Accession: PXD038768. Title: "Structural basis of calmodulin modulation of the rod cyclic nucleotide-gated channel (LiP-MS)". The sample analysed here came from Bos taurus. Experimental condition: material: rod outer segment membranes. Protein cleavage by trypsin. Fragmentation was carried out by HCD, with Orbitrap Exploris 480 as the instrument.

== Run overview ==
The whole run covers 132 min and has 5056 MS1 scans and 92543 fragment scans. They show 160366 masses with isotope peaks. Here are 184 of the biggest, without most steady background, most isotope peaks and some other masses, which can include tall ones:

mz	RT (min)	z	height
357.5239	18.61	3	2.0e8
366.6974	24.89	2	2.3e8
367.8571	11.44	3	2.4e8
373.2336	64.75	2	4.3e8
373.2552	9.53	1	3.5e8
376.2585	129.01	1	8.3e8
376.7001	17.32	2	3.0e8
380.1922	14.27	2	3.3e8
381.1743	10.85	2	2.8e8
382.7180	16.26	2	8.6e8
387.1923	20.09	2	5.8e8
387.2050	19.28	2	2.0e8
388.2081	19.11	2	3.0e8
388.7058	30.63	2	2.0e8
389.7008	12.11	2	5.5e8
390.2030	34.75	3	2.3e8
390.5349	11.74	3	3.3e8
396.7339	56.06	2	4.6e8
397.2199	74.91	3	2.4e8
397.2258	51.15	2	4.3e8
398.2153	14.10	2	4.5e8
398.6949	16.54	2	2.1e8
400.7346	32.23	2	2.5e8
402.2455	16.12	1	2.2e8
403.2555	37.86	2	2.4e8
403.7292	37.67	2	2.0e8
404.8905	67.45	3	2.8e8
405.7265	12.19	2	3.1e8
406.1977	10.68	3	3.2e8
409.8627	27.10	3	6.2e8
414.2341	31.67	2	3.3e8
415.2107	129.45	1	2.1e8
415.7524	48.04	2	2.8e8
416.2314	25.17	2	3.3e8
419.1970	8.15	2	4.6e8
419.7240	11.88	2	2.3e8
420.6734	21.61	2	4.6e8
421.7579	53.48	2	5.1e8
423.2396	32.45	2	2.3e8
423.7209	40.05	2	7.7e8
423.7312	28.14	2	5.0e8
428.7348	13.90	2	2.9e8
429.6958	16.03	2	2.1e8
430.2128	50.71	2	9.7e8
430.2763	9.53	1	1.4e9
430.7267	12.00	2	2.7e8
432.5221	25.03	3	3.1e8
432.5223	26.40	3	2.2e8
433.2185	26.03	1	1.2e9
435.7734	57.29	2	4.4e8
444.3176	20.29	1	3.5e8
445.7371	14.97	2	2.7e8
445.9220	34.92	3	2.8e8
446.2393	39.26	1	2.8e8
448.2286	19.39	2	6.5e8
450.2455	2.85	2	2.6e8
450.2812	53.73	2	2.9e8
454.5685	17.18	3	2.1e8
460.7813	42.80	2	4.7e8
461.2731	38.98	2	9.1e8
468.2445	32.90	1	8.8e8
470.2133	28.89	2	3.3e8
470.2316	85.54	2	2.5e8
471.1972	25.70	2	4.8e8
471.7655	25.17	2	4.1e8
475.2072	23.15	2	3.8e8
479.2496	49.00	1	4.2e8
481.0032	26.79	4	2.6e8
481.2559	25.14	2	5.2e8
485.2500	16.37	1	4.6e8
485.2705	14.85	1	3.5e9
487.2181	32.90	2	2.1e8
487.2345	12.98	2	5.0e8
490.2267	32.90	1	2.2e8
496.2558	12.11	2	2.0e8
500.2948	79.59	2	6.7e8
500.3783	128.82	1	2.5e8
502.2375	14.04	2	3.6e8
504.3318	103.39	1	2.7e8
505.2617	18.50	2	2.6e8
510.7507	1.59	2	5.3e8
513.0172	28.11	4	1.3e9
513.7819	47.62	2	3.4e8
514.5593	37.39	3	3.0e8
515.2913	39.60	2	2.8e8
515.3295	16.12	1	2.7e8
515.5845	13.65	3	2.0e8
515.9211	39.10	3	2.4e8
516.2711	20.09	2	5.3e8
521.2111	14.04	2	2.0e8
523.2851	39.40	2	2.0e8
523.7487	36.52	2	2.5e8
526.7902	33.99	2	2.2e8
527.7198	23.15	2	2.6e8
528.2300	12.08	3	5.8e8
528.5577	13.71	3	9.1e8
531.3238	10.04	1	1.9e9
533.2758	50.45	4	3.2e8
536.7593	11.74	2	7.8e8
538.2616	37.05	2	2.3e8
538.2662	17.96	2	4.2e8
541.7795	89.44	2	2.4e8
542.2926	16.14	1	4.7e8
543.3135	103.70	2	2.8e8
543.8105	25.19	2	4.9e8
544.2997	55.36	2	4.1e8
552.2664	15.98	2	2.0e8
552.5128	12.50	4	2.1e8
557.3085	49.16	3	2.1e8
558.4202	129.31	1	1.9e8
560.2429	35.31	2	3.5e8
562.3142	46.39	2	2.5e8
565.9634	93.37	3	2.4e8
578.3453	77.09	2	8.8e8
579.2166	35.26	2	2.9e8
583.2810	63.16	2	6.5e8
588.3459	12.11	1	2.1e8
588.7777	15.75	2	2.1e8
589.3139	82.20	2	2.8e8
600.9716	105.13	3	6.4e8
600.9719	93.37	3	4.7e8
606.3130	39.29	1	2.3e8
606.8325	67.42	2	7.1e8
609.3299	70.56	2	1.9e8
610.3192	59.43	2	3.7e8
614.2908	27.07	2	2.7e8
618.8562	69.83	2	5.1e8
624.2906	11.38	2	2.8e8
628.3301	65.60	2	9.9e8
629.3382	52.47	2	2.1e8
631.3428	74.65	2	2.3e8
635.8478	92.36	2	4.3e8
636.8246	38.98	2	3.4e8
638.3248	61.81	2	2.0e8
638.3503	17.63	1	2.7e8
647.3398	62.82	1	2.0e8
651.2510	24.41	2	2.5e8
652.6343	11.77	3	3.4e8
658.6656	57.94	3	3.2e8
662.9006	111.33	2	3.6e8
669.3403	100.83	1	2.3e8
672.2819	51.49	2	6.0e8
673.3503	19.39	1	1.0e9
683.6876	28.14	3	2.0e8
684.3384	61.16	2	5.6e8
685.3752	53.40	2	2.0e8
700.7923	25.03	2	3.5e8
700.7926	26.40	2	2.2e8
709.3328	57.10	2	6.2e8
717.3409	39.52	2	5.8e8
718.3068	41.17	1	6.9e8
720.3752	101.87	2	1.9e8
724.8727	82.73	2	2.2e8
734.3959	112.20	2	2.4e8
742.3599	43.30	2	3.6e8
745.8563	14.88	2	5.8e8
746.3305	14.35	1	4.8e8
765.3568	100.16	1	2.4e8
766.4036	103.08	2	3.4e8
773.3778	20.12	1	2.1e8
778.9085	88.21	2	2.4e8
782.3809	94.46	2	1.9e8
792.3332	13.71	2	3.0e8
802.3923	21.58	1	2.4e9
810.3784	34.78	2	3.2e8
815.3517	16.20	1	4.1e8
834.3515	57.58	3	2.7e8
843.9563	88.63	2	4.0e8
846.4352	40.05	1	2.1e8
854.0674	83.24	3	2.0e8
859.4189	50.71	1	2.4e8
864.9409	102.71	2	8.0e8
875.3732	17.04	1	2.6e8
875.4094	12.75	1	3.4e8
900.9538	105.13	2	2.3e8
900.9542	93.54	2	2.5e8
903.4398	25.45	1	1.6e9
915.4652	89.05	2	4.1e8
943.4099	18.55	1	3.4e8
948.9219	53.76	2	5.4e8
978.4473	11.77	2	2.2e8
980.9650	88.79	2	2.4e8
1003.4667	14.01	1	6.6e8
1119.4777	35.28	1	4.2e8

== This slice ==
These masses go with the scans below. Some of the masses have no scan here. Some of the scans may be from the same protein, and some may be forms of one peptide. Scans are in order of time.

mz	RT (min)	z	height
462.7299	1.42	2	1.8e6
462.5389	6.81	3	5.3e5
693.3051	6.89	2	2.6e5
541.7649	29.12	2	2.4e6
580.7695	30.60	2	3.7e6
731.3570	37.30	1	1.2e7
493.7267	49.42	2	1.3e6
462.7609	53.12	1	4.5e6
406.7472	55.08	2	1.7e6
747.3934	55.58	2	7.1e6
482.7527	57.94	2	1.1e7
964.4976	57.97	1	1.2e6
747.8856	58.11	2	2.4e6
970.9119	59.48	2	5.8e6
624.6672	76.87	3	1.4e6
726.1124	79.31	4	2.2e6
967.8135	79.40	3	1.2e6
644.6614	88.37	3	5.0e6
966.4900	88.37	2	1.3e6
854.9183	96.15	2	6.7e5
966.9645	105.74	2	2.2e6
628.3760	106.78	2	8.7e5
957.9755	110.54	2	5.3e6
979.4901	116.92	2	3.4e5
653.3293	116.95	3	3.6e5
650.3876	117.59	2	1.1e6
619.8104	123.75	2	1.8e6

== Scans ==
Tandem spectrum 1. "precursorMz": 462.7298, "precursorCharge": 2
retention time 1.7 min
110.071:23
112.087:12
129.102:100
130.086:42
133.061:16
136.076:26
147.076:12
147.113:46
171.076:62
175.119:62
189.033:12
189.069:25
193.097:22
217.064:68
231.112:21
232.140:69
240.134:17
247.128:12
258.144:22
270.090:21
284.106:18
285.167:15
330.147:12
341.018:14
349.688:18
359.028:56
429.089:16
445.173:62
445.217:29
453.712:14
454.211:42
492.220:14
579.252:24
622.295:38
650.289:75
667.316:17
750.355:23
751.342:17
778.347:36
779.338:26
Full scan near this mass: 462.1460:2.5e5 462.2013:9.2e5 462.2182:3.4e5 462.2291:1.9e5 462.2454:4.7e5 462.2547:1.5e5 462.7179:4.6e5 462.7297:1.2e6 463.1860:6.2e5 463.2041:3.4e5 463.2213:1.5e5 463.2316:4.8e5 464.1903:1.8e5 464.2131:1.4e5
Proposed sequence: unidentified

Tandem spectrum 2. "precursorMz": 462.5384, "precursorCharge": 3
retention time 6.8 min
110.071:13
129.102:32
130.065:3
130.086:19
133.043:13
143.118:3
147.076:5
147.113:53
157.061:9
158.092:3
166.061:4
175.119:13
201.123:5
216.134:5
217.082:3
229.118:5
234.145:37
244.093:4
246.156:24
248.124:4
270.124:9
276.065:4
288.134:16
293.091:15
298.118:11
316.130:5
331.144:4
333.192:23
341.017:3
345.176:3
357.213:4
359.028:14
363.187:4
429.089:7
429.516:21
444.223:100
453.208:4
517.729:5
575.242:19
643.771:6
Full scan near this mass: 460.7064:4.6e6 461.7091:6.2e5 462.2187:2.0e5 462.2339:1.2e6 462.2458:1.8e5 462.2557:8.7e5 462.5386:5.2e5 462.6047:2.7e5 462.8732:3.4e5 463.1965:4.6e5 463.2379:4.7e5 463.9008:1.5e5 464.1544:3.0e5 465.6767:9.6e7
Proposed sequence: VHDEDRDDQTR
How sure: fairly confident
From: Dynein light intermediate chain (DYNC1LI1, A0AAA9T781)
Fragment assignments:
- imm. H, 110.071
- y1-NH3+, 158.092
- y1+, 175.119
- y10+++, 429.516
- y7++, 453.208
- y8++, 517.729
- y9++, 575.242
- y10++, 643.771

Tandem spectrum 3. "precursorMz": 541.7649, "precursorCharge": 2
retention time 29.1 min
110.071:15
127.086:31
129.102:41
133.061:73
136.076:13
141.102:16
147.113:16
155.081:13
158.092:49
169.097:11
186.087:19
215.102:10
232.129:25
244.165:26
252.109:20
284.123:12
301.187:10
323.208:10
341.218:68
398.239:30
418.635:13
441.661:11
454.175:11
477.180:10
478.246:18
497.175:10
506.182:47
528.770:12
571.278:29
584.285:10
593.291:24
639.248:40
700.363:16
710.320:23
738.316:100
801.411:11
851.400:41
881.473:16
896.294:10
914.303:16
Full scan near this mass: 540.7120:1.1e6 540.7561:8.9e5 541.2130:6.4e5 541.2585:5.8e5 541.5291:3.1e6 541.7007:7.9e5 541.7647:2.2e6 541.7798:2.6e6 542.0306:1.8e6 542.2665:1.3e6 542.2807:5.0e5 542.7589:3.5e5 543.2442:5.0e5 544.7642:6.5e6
Proposed sequence: no confident match

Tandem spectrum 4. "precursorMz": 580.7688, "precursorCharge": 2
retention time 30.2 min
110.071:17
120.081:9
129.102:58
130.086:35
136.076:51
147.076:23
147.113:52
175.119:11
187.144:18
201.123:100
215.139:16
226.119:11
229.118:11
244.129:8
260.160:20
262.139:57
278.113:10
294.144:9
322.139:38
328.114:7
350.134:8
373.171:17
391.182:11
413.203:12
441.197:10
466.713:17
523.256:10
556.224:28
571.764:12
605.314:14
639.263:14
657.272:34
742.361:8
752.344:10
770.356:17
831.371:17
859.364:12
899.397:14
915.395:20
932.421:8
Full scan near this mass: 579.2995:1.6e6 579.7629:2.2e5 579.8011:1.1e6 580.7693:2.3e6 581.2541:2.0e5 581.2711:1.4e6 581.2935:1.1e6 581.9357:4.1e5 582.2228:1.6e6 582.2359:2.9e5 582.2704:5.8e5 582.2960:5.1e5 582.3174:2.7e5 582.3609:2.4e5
Proposed sequence: EDPLSDELDK
How sure: doubtful
Close rivals: SVPHFSDEDK - doubtful; EDPLSDLEDK - doubtful
From: E3 UFM1-protein ligase 1 (UFL1, A1A4I9), if the peptide is right
Fragment assignments for the first candidate:
- y1-H2O+, 129.102
- y1-NH3+, 130.086
- y1+, 147.113
- y2-H2O+, 244.129
- y2+, 262.139
- int. DPLS, 413.203
- p-H2O++, 571.764
- b6-H2O+, 639.263
- b6+, 657.272
- b8+, 899.397

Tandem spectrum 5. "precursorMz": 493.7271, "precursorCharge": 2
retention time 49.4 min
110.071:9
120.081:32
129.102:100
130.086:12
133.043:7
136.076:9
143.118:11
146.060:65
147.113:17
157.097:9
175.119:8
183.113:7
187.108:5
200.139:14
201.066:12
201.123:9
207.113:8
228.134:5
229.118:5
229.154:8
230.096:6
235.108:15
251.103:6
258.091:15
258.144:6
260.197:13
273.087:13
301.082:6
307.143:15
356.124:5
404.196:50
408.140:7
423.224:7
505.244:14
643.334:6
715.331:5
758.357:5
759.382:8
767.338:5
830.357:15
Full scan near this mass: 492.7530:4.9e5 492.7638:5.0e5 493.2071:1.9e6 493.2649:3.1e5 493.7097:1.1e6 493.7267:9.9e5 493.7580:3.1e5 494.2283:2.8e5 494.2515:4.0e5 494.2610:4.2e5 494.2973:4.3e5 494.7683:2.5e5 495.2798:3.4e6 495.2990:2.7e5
Proposed sequence: GVDYEFEK
How sure: confident
From: Heat shock 70 kDa protein 12A (HSPA12A, A0AAA9RXG1)
Fragment assignments:
- imm. F, 120.081
- a2+, 129.102
- y1-NH3+, 130.086
- imm. Y, 136.076
- y1+, 147.113
- b2+, 157.097
- y2-H2O+, 258.144
- int. DYE, 408.140
- y3+, 423.224
- y5+, 715.331
- y6+, 830.357

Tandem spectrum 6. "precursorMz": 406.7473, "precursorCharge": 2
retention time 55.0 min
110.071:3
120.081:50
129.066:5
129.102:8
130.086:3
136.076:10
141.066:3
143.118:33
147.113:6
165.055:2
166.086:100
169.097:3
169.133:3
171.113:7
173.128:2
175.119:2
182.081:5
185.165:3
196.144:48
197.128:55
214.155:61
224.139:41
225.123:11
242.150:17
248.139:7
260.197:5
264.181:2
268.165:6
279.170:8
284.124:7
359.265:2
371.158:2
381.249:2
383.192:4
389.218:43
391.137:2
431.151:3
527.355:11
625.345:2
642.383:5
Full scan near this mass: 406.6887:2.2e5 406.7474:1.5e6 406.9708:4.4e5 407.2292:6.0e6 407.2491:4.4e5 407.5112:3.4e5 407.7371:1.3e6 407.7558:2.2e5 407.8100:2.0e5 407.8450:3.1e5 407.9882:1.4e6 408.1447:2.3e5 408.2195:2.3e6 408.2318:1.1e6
Proposed sequence: GLDPAVIK
How sure: fairly confident
From: Heat shock 70 kDa protein 12A (HSPA12A, A0AAA9RXG1)
Fragment assignments:
- y1-H2O+, 129.102
- y1-NH3+, 130.086
- a2+, 143.118
- y1+, 147.113
- b2+, 171.113
- y2+, 260.197
- y5++, 264.181
- y3+, 359.265
- b4+, 383.192
- y5+, 527.355
- y6+, 642.383

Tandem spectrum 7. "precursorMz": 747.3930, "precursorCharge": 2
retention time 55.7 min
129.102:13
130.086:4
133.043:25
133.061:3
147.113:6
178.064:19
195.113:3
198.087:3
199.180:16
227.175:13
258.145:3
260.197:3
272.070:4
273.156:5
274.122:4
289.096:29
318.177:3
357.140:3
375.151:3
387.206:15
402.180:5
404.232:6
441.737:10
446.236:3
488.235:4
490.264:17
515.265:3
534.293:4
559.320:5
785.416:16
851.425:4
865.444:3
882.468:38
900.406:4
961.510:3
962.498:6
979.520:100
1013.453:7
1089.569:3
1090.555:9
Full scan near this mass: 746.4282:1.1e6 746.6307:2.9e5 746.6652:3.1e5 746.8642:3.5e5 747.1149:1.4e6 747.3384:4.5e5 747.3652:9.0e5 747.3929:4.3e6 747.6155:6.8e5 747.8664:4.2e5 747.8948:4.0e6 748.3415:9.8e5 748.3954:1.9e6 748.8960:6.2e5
Proposed sequence: ILC[Carbamidomethyl]QPPPEIQNGK
How sure: confident
From: Membrane cofactor protein (CD46, Q6VE48)
Fragment assignments:
- y1-H2O+, 129.102
- y1-NH3+, 130.086
- imm. C(cam), 133.043
- y1+, 147.113
- int. PP, 195.113
- a2+, 199.180
- b2+, 227.175
- int. LC[Carbamidomethyl], 274.122
- int. C[Carbamidomethyl]Q, 289.096
- y3+, 318.177
- b3+, 387.206
- int. LC[Carbamidomethyl]Q, 402.180
- y8++, 441.737
- y4+, 446.236
- y9++, 490.264
- b4+, 515.265
- int. PPPEI, 534.293
- y5+, 559.320
- y7+, 785.416
- y8-NH3+, 865.444
- y8+, 882.468
- y9-H2O+, 961.510
- y9-NH3+, 962.498
- y9+, 979.520
- y10-H2O+, 1089.569
- y10-NH3+, 1090.555

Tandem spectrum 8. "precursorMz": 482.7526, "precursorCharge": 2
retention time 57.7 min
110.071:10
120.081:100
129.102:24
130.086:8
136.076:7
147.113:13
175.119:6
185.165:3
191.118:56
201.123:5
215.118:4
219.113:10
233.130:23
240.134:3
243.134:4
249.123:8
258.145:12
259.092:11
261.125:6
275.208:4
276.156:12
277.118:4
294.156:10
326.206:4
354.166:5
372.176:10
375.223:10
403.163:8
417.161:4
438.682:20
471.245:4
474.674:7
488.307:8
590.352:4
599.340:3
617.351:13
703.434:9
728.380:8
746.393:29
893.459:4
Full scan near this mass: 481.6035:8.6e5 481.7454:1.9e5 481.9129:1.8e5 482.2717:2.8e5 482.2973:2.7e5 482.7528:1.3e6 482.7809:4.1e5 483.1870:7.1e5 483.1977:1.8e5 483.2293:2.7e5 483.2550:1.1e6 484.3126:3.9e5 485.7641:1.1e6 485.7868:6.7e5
Proposed sequence: AFEELLDK
How sure: confident
From: Major facilitator superfamily (MFS) profile domain-containing protein (LOC522784, E1BQ26)
Fragment assignments:
- imm. F, 120.081
- y1-H2O+, 129.102
- y1-NH3+, 130.086
- y1+, 147.113
- a2+, 191.118
- b2+, 219.113
- int. EL, 243.134
- int. FE-CO, 249.123
- int. EE, 259.092
- int. FE, 277.118
- int. EEL-H2O, 354.166
- int. EEL, 372.176
- y3+, 375.223
- int. ELLD, 471.245
- y4+, 488.307
- y5-H2O+, 599.340
- y5+, 617.351
- y6-H2O+, 728.380
- y6+, 746.393
- y7+, 893.459

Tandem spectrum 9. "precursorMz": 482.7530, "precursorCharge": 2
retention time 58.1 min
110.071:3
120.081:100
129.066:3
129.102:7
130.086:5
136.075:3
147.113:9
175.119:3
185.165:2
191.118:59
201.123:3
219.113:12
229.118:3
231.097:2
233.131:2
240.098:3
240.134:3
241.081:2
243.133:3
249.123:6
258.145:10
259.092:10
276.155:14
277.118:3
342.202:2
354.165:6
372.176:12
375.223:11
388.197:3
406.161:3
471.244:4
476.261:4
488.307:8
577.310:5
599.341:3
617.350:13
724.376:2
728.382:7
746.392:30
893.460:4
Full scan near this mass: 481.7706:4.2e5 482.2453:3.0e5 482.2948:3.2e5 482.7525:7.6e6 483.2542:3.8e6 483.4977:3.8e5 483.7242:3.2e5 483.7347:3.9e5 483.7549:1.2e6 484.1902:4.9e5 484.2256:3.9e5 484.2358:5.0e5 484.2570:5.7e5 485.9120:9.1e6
The same precursor as scan 8 and at about the same time. Shared peaks include scan 8's b2+, y1+, y3+, y4+, y5+, y6+ and y7+.
Proposed sequence: AFEELLDK
How sure: confident
From: Major facilitator superfamily (MFS) profile domain-containing protein (LOC522784, E1BQ26)
Fragment assignments:
- imm. F, 120.081
- y1-H2O+, 129.102
- y1-NH3+, 130.086
- y1+, 147.113
- a2+, 191.118
- int. LD-CO, 201.123
- b2+, 219.113
- int. LD, 229.118
- int. EE-CO, 231.097
- int. EE-H2O, 241.081
- int. EL, 243.133
- int. FE-CO, 249.123
- int. EE, 259.092
- int. FE, 277.118
- int. LLD, 342.202
- int. EEL-H2O, 354.165
- int. EEL, 372.176
- y3+, 375.223
- int. FEE, 406.161
- int. ELLD, 471.244
- y4+, 488.307
- y5-H2O+, 599.341
- y5+, 617.350
- y6-H2O+, 728.382
- y6+, 746.392
- y7+, 893.460

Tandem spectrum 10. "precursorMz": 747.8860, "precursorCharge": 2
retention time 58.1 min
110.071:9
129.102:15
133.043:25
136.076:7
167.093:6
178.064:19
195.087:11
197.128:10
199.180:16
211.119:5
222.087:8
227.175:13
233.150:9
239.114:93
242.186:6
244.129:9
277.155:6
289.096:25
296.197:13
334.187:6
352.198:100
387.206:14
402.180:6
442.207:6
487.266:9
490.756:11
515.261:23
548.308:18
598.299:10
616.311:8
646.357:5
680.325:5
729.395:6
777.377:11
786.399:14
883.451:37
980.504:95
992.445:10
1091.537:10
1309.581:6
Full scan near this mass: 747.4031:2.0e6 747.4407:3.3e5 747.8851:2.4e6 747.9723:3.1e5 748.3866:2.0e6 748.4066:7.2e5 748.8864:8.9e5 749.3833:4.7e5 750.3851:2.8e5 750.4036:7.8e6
Against scan 7, the neutral mass is about 0.99 Da heavier. Shared peaks include scan 7's b2+, b3+ and b4+. Moved by the same mass, divided by the ion's charge: that scan's y7+ to 786.399, y8+ to 883.451, y9+ to 980.504, y9++ to 490.756.
Proposed sequence: ILC[Carbamidomethyl]QPPPEIQN[Deamidated]GK
How sure: leaning
From: Membrane cofactor protein (CD46, Q6VE48), if the peptide is right
Fragment assignments:
- y1-H2O+, 129.102
- imm. C(cam), 133.043
- a2+, 199.180
- b2+, 227.175
- b3+, 387.206
- int. LC[Carbamidomethyl]Q, 402.180
- a4+, 487.266
- y9++, 490.756
- b4+, 515.261
- int. PPEIQN[Deamidated], 680.325
- y7+, 786.399
- y8+, 883.451
- y9+, 980.504
- y10-NH3+, 1091.537

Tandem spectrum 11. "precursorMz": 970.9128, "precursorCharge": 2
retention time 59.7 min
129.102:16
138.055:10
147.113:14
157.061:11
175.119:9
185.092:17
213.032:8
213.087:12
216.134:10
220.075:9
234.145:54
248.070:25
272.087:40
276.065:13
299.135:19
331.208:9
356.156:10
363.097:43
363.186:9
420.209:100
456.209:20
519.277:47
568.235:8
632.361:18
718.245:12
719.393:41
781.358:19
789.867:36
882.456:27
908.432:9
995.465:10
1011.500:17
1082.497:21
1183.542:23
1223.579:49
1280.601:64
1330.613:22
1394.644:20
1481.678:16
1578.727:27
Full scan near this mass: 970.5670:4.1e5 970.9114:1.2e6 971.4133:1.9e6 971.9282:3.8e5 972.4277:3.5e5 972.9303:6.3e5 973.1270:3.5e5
Proposed sequence: SC[Carbamidomethyl]DPSNGPDEYSLVGESK
How sure: confident
From: Membrane cofactor protein (CD46, Q6VE48)
Fragment assignments:
- y1-H2O+, 129.102
- y1+, 147.113
- int. PS, 185.092
- int. DP, 213.087
- y2-H2O+, 216.134
- a2+, 220.075
- y2+, 234.145
- b2+, 248.070
- int. C[Carbamidomethyl]D, 276.065
- int. PSN, 299.135
- int. PSNG, 356.156
- b3+, 363.097
- y3+, 363.186
- y4+, 420.209
- y5+, 519.277
- int. PSNGPD, 568.235
- y6+, 632.361
- b7+, 718.245
- y7+, 719.393
- y15-NH3++, 781.358
- y15++, 789.867
- y8+, 882.456
- y9+, 1011.500
- y11+, 1223.579
- y12+, 1280.601
- y13+, 1394.644
- y14+, 1481.678
- y15+, 1578.727

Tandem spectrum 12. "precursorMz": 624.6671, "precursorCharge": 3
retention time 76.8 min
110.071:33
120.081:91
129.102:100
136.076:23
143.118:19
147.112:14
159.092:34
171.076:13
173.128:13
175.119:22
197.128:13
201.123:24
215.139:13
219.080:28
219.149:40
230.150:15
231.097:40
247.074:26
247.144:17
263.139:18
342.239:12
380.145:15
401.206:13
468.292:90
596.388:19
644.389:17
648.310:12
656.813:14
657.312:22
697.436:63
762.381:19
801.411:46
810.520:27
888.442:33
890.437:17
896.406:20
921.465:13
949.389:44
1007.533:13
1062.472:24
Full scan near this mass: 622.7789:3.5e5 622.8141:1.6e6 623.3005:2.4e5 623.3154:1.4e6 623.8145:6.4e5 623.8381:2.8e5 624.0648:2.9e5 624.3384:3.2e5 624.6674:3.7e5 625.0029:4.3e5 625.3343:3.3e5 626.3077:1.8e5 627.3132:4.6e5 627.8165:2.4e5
Proposed sequence: KAEDNFEDIITKPPVR
How sure: fairly confident
From: Dynein light intermediate chain (DYNC1LI1, A0AAA9T781)
Fragment assignments:
- imm. F, 120.081
- y1+, 175.119
- y4+, 468.292
- y5+, 596.388
- y6+, 697.436
- y7+, 810.520
- b8+, 949.389
- b9+, 1062.472

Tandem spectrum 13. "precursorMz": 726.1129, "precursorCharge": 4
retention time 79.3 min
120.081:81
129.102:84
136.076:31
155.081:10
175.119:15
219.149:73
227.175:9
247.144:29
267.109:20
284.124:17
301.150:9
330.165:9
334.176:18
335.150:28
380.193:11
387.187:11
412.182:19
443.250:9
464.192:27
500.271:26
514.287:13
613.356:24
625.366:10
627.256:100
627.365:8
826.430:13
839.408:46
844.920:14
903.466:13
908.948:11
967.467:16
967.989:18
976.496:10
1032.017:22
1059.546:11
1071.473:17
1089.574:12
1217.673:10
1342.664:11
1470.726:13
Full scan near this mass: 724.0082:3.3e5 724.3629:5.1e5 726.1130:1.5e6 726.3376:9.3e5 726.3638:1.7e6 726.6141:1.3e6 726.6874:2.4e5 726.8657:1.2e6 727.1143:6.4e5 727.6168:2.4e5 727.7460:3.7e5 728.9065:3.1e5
Proposed sequence: FVSMKPQGTLKPSYSPGEQIVYEC[Carbamidomethyl]R
How sure: confident
From: a variant or close relative of Membrane cofactor protein (CD46, Q6VE48)
Fragment assignments:
- imm. F, 120.081
- imm. Y, 136.076
- int. PG, 155.081
- y1+, 175.119
- a2+, 219.149
- b2+, 247.144
- int. PGE, 284.124
- b3+, 334.176
- y2+, 335.150
- int. PGEQ, 412.182
- y3+, 464.192
- int. PQGTLK, 625.366
- y4+, 627.256
- b15++, 826.430
- y6+, 839.408
- b17++, 903.466
- y7+, 967.467
- b18++, 967.989
- b9+, 976.496
- b19++, 1032.017
- b10+, 1089.574
- b11+, 1217.673

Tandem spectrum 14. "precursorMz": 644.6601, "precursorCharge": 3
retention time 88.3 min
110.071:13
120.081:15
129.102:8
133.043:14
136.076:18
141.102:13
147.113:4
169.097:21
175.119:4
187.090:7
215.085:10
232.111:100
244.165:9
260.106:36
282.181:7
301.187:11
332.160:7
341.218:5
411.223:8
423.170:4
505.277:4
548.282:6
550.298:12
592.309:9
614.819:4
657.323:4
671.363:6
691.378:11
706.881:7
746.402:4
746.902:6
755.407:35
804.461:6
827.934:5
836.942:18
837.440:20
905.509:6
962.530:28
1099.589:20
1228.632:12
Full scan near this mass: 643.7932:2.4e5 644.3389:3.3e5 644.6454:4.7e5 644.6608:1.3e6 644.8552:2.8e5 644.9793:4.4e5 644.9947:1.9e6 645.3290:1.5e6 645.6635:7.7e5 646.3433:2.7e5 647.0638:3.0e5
Proposed sequence: C[Carbamidomethyl]VYPAIEHGTIVSGFGPK
How sure: confident
From: Membrane cofactor protein (CD46, Q6VE48)
Fragment assignments:
- imm. H, 110.071
- imm. F, 120.081
- y1-H2O+, 129.102
- a1+, 133.043
- imm. Y, 136.076
- int. PA-CO, 141.102
- y1+, 147.113
- int. PA, 169.097
- a2+, 232.111
- y2+, 244.165
- b2+, 260.106
- int. PAI, 282.181
- y3+, 301.187
- int. YPA, 332.160
- int. PAIE, 411.223
- b3+, 423.170
- y5+, 505.277
- int. PAIEH, 548.282
- y11++, 550.298
- y6+, 592.309
- y12++, 614.819
- y13++, 671.363
- y7+, 691.378
- y14++, 706.881
- y15-H2O++, 746.402
- y15-H2O++ isotope, 746.902
- y15++, 755.407
- y8+, 804.461
- y16-H2O++, 827.934
- y16++, 836.942
- y16++ isotope, 837.440
- y9+, 905.509
- y10+, 962.530
- y11+, 1099.589
- y12+, 1228.632

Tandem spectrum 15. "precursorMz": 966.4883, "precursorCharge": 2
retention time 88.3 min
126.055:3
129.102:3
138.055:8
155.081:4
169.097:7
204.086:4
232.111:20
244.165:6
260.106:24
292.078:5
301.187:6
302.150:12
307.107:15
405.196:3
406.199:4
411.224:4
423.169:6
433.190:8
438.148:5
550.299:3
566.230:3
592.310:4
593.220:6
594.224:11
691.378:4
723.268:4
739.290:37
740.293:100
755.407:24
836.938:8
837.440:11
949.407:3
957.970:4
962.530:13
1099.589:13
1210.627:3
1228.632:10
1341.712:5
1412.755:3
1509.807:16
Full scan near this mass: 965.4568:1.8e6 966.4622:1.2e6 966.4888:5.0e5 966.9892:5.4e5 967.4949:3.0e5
The same neutral mass as scan 14, at another charge and at about the same time. Recurring here: scan 14's y6+, y7+, y10+, y11+, y11++, y12+, y15++ and y16++.
Proposed sequence: C[Carbamidomethyl]VYPAIEHGTIVSGFGPK
How sure: confident
From: Membrane cofactor protein (CD46, Q6VE48)
Fragment assignments:
- y1-H2O+, 129.102
- int. GP, 155.081
- int. PA, 169.097
- a2+, 232.111
- y2+, 244.165
- b2+, 260.106
- y3+, 301.187
- int. FGP, 302.150
- int. PAIE, 411.224
- b3+, 423.169
- y11++, 550.299
- y6+, 592.310
- y7+, 691.378
- y15++, 755.407
- y16++, 836.938
- y16++ isotope, 837.440
- p-NH3++, 957.970
- y10+, 962.530
- y11+, 1099.589
- y12-H2O+, 1210.627
- y12+, 1228.632
- y13+, 1341.712
- y14+, 1412.755
- y15+, 1509.807

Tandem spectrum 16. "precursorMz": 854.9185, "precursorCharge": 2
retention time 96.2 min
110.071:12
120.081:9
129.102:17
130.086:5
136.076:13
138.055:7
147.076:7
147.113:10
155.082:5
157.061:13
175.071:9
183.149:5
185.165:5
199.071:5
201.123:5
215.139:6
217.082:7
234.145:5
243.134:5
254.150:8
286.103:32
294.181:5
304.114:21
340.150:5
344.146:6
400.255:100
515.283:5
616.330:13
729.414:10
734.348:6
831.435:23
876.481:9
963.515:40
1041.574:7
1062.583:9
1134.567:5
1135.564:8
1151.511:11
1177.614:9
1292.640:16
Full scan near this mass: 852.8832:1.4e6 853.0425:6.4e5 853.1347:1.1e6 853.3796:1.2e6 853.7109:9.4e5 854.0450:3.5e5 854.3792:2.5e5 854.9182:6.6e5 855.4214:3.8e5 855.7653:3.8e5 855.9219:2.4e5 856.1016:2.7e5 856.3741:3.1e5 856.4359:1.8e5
Proposed sequence: SSELDDVSFITDPGVK
How sure: confident
From: Heat shock 70 kDa protein 12A (HSPA12A, A0AAA9RXG1)
Fragment assignments:
- imm. F, 120.081
- y1-H2O+, 129.102
- y1-NH3+, 130.086
- a2+, 147.076
- y1+, 147.113
- int. PG, 155.082
- b2-H2O+, 157.061
- b2+, 175.071
- int. SE-H2O, 199.071
- int. IT, 215.139
- int. SE, 217.082
- int. EL, 243.134
- int. PGV, 254.150
- b3-H2O+, 286.103
- b3+, 304.114
- int. LDD, 344.146
- y4+, 400.255
- y5+, 515.283
- y6+, 616.330
- y7+, 729.414
- y8+, 876.481
- y9+, 963.515
- y10+, 1062.583
- y11+, 1177.614
- y12+, 1292.640

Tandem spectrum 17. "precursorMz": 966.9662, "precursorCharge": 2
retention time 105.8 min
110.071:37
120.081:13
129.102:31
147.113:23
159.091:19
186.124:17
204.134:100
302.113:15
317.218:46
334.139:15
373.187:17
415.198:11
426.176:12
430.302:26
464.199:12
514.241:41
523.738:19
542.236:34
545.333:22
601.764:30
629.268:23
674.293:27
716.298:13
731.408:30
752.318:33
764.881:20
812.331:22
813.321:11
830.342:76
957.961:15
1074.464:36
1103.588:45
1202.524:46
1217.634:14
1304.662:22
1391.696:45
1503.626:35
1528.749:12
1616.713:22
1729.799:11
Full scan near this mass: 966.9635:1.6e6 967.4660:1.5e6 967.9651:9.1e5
Proposed sequence: FGEAHSSNPFQWDLIGK
How sure: leaning
Fragment assignments:
- imm. H, 110.071
- imm. F, 120.081
- y1-H2O+, 129.102
- y1+, 147.113
- imm. W, 159.091
- y2-H2O+, 186.124
- y2+, 204.134
- int. WD, 302.113
- y3+, 317.218
- b3+, 334.139
- int. PFQ, 373.187
- int. WDL, 415.198
- int. HSSN, 426.176
- y4+, 430.302
- b9++, 464.199
- a5+, 514.241
- b5+, 542.236
- y5+, 545.333
- b11++, 601.764
- b6+, 629.268
- int. PFQWD, 674.293
- b7+, 716.298
- y6+, 731.408
- b13++, 752.318
- y13++, 764.881
- b8-H2O+, 812.331
- b8-NH3+, 813.321
- b8+, 830.342
- p-H2O++, 957.961
- b10+, 1074.464
- y9+, 1103.588
- b11+, 1202.524
- y10+, 1217.634
- y11+, 1304.662
- y12+, 1391.696
- b13+, 1503.626
- y13+, 1528.749
- b14+, 1616.713
- b15+, 1729.799

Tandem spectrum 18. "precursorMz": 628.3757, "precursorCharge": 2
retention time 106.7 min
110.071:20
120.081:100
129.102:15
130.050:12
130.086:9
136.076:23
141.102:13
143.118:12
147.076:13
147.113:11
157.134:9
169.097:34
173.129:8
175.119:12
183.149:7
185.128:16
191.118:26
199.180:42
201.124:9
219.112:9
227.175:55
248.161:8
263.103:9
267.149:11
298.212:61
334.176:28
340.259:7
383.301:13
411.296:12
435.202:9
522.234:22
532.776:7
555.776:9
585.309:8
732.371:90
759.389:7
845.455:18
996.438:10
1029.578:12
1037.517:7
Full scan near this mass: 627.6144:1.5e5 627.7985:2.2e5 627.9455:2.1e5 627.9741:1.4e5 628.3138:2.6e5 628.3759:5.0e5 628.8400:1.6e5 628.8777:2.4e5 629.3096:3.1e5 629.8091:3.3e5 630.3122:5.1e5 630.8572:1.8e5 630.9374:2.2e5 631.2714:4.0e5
Proposed sequence: LLALLPLSC[Carbamidomethyl]QK
How sure: confident
From: Sodium-dependent multivitamin transporter (SLC5A6, F1MN65)
Fragment assignments:
- y1-H2O+, 129.102
- y1-NH3+, 130.086
- y1+, 147.113
- int. LA-CO, 157.134
- int. LS-CO, 173.129
- int. LA, 185.128
- a2+, 199.180
- int. LS, 201.124
- b2+, 227.175
- b3+, 298.212
- a4+, 383.301
- b4+, 411.296
- y3+, 435.202
- y4+, 522.234
- y6+, 732.371
- y7+, 845.455
- y9+, 1029.578

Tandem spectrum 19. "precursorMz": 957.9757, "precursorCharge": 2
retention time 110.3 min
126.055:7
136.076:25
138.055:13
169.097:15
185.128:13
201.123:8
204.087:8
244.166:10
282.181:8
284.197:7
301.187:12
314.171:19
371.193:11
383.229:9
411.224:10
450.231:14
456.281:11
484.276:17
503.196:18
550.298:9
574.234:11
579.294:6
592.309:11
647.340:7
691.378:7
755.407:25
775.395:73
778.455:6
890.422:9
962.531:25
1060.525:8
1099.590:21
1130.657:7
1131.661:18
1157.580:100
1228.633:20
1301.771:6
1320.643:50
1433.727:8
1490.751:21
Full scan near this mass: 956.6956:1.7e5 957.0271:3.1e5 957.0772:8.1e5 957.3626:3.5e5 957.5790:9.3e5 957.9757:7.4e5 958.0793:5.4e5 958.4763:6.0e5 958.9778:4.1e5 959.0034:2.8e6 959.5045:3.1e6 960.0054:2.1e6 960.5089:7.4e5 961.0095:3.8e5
Compared with scan 14, this peptide measures about 17.02 Da lighter. The peaks in common include scan 14's y3+, y6+, y7+, y10+, y11+, y11++, y12+ and y15++.
Proposed sequence: C[Pyro-carbamidomethyl]VYPAIEHGTIVSGFGPK
How sure: leaning
From: Membrane cofactor protein (CD46, Q6VE48), if the peptide is right
Fragment assignments:
- imm. Y, 136.076
- y2+, 244.166
- int. PAI, 282.181
- y3+, 301.187
- int. AIE, 314.171
- int. PAIE, 411.224
- b4+, 503.196
- y11++, 550.298
- b5+, 574.234
- y6+, 592.309
- y7+, 691.378
- y15++, 755.407
- y10+, 962.531
- y11+, 1099.590
- y12+, 1228.633

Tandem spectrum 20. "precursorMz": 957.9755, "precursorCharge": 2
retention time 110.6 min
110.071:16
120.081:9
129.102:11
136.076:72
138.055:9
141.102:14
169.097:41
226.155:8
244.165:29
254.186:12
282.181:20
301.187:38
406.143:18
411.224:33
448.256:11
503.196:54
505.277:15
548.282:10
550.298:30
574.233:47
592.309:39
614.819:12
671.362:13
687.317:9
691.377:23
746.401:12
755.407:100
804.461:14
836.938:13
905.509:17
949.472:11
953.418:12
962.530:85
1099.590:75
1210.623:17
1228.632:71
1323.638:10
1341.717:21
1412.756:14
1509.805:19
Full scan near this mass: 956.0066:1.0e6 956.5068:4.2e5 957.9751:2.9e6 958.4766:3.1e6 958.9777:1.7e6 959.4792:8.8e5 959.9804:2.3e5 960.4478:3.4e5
Relative to scan 14, the neutral mass is about 17.02 Da lighter. Recurring here: that scan's y10+, y11+, y11++, y12+, y12++, y13++, y15++ and y16++. Shifted by that mass: that scan's b3+ to 406.143.
Proposed sequence: C[Pyro-carbamidomethyl]VYPAIEHGTIVSGFGPK
How sure: leaning
From: Membrane cofactor protein (CD46, Q6VE48), if the peptide is right
Fragment assignments:
- imm. H, 110.071
- imm. F, 120.081
- y1-H2O+, 129.102
- imm. Y, 136.076
- int. PA-CO, 141.102
- int. PA, 169.097
- y2-H2O+, 226.155
- y2+, 244.165
- int. PAI, 282.181
- y3+, 301.187
- b3+, 406.143
- int. PAIE, 411.224
- y4+, 448.256
- b4+, 503.196
- y5+, 505.277
- int. PAIEH, 548.282
- y11++, 550.298
- b5+, 574.233
- y6+, 592.309
- y12++, 614.819
- y13++, 671.362
- b6+, 687.317
- y7+, 691.377
- y15-H2O++, 746.401
- y15++, 755.407
- y8+, 804.461
- y16++, 836.938
- y9+, 905.509
- b8+, 953.418
- y10+, 962.530
- y11+, 1099.590
- y12-H2O+, 1210.623
- y12+, 1228.632
- b12+, 1323.638
- y13+, 1341.717
- y14+, 1412.756
- y15+, 1509.805

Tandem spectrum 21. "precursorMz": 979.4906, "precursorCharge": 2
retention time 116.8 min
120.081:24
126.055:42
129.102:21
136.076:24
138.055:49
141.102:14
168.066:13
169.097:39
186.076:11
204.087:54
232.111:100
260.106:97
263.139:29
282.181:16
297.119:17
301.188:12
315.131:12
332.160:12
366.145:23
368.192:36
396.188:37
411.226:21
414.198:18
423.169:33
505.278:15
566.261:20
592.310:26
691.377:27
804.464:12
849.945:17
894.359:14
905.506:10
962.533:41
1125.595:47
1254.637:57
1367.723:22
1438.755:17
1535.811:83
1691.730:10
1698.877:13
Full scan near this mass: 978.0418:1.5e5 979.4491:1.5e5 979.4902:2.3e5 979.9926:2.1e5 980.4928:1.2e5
Proposed sequence: C[Carbamidomethyl]VYPAIEYGTIVSGFGPK
How sure: confident
From: a variant or close relative of Membrane cofactor protein (CD46, Q6VE48)
Fragment assignments:
- imm. F, 120.081
- y1-H2O+, 129.102
- imm. Y, 136.076
- int. PA-CO, 141.102
- int. PA, 169.097
- a2+, 232.111
- b2+, 260.106
- int. VY, 263.139
- int. PAI, 282.181
- y3+, 301.188
- int. YPA, 332.160
- int. PAIE, 411.226
- b3+, 423.169
- y5+, 505.278
- y6+, 592.310
- y7+, 691.377
- y8+, 804.464
- y16++, 849.945
- y9+, 905.506
- y10+, 962.533
- y11+, 1125.595
- y12+, 1254.637
- y13+, 1367.723
- y14+, 1438.755
- y15+, 1535.811
- y16+, 1698.877

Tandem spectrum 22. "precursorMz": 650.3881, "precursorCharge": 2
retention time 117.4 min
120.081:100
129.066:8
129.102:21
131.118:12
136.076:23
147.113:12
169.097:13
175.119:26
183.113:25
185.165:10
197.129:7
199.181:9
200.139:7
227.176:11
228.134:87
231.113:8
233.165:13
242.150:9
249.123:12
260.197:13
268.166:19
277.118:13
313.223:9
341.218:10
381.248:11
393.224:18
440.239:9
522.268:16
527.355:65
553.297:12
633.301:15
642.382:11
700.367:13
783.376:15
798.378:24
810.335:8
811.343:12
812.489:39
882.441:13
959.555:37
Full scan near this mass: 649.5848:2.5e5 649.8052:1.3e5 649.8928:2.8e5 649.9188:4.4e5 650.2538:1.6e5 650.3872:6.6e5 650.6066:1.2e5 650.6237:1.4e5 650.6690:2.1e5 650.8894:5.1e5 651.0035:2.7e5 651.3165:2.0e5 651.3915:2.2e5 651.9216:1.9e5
Relative to scan 6, this peptide measures about 487.28 Da heavier. Shared peaks include scan 6's y1+, y2+, y5+ and y6+.
Proposed sequence: GAVLFGLDPAVIK
How sure: confident
From: Heat shock 70 kDa protein 12A (HSPA12A, A0AAA9RXG1)
Fragment assignments:
- imm. F, 120.081
- b2+, 129.066
- y1-H2O+, 129.102
- y1+, 147.113
- int. PA, 169.097
- a3+, 200.139
- b3+, 228.134
- y2+, 260.197
- int. PAV, 268.166
- a4+, 313.223
- b4+, 341.218
- int. PAVI, 381.248
- y5+, 527.355
- y6+, 642.382
- y8+, 812.489
- y9+, 959.555

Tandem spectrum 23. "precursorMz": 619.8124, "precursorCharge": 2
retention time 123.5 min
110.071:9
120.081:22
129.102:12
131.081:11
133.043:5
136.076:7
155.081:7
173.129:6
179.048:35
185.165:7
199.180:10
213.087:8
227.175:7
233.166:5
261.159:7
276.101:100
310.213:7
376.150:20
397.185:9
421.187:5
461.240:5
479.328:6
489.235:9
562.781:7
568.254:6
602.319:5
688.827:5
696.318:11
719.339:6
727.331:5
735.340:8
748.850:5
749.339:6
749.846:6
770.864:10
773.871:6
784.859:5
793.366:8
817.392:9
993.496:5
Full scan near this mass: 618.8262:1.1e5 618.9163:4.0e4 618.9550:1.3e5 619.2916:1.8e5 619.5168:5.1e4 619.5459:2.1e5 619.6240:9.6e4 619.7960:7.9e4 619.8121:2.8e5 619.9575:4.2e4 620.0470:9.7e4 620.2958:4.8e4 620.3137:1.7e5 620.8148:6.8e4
Proposed sequence: no reliable match

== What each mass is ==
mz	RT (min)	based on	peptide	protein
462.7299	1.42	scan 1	unassigned	-
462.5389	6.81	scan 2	VHDEDRDDQTR	DYNC1LI1
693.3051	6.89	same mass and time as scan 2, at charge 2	VHDEDRDDQTR	DYNC1LI1
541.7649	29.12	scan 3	unassigned	-
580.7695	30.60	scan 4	EDPLSDELDK (only a guess)	UFL1, if the peptide is right
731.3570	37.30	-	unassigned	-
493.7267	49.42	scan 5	GVDYEFEK	HSPA12A
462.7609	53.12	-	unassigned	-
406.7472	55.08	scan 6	GLDPAVIK	HSPA12A
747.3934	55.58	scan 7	ILC[Carbamidomethyl]QPPPEIQNGK	CD46
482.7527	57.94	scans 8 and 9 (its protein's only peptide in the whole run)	AFEELLDK	Major facilitator superfamily (MFS) profile domain-containing protein (E1BQ26) (rests on one peptide)
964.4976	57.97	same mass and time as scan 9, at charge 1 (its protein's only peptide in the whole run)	AFEELLDK	Major facilitator superfamily (MFS) profile domain-containing protein (E1BQ26) (rests on one peptide)
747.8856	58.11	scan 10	ILC[Carbamidomethyl]QPPPEIQN[Deamidated]GK (uncertain)	CD46, if the peptide is right
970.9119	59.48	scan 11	SC[Carbamidomethyl]DPSNGPDEYSLVGESK	CD46
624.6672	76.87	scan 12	KAEDNFEDIITKPPVR	DYNC1LI1
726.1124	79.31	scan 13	FVSMKPQGTLKPSYSPGEQIVYEC[Carbamidomethyl]R	a variant or close relative of CD46
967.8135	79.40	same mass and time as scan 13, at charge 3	FVSMKPQGTLKPSYSPGEQIVYEC[Carbamidomethyl]R	a variant or close relative of CD46
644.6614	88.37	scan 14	C[Carbamidomethyl]VYPAIEHGTIVSGFGPK	CD46
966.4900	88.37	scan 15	C[Carbamidomethyl]VYPAIEHGTIVSGFGPK	CD46
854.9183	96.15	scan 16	SSELDDVSFITDPGVK	HSPA12A
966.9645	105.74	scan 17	FGEAHSSNPFQWDLIGK (uncertain)	-
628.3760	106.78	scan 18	LLALLPLSC[Carbamidomethyl]QK	SLC5A6
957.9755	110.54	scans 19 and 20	C[Pyro-carbamidomethyl]VYPAIEHGTIVSGFGPK (uncertain)	CD46, if the peptide is right
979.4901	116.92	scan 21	C[Carbamidomethyl]VYPAIEYGTIVSGFGPK	a variant or close relative of CD46
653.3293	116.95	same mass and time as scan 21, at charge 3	C[Carbamidomethyl]VYPAIEYGTIVSGFGPK	a variant or close relative of CD46
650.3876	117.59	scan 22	GAVLFGLDPAVIK	HSPA12A
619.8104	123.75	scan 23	unassigned	-

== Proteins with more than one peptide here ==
- Scans 2 and 12: 2 peptides of Dynein light intermediate chain (DYNC1LI1, A0AAA9T781). These scans cover residues 106-116 and 344-359 of its 556 residues.
- Scans 5, 6, 16 and 22: 4 peptides of Heat shock 70 kDa protein 12A (HSPA12A, A0AAA9RXG1). These scans cover residues 367-374, 534-546 and 621-636 of its 692 residues.
- Scans 7, 11, 13, 14, 15 and 21: 5 peptides of Membrane cofactor protein (CD46, Q6VE48) or of its close relatives. Scans 10, 19 and 20 may belong here too.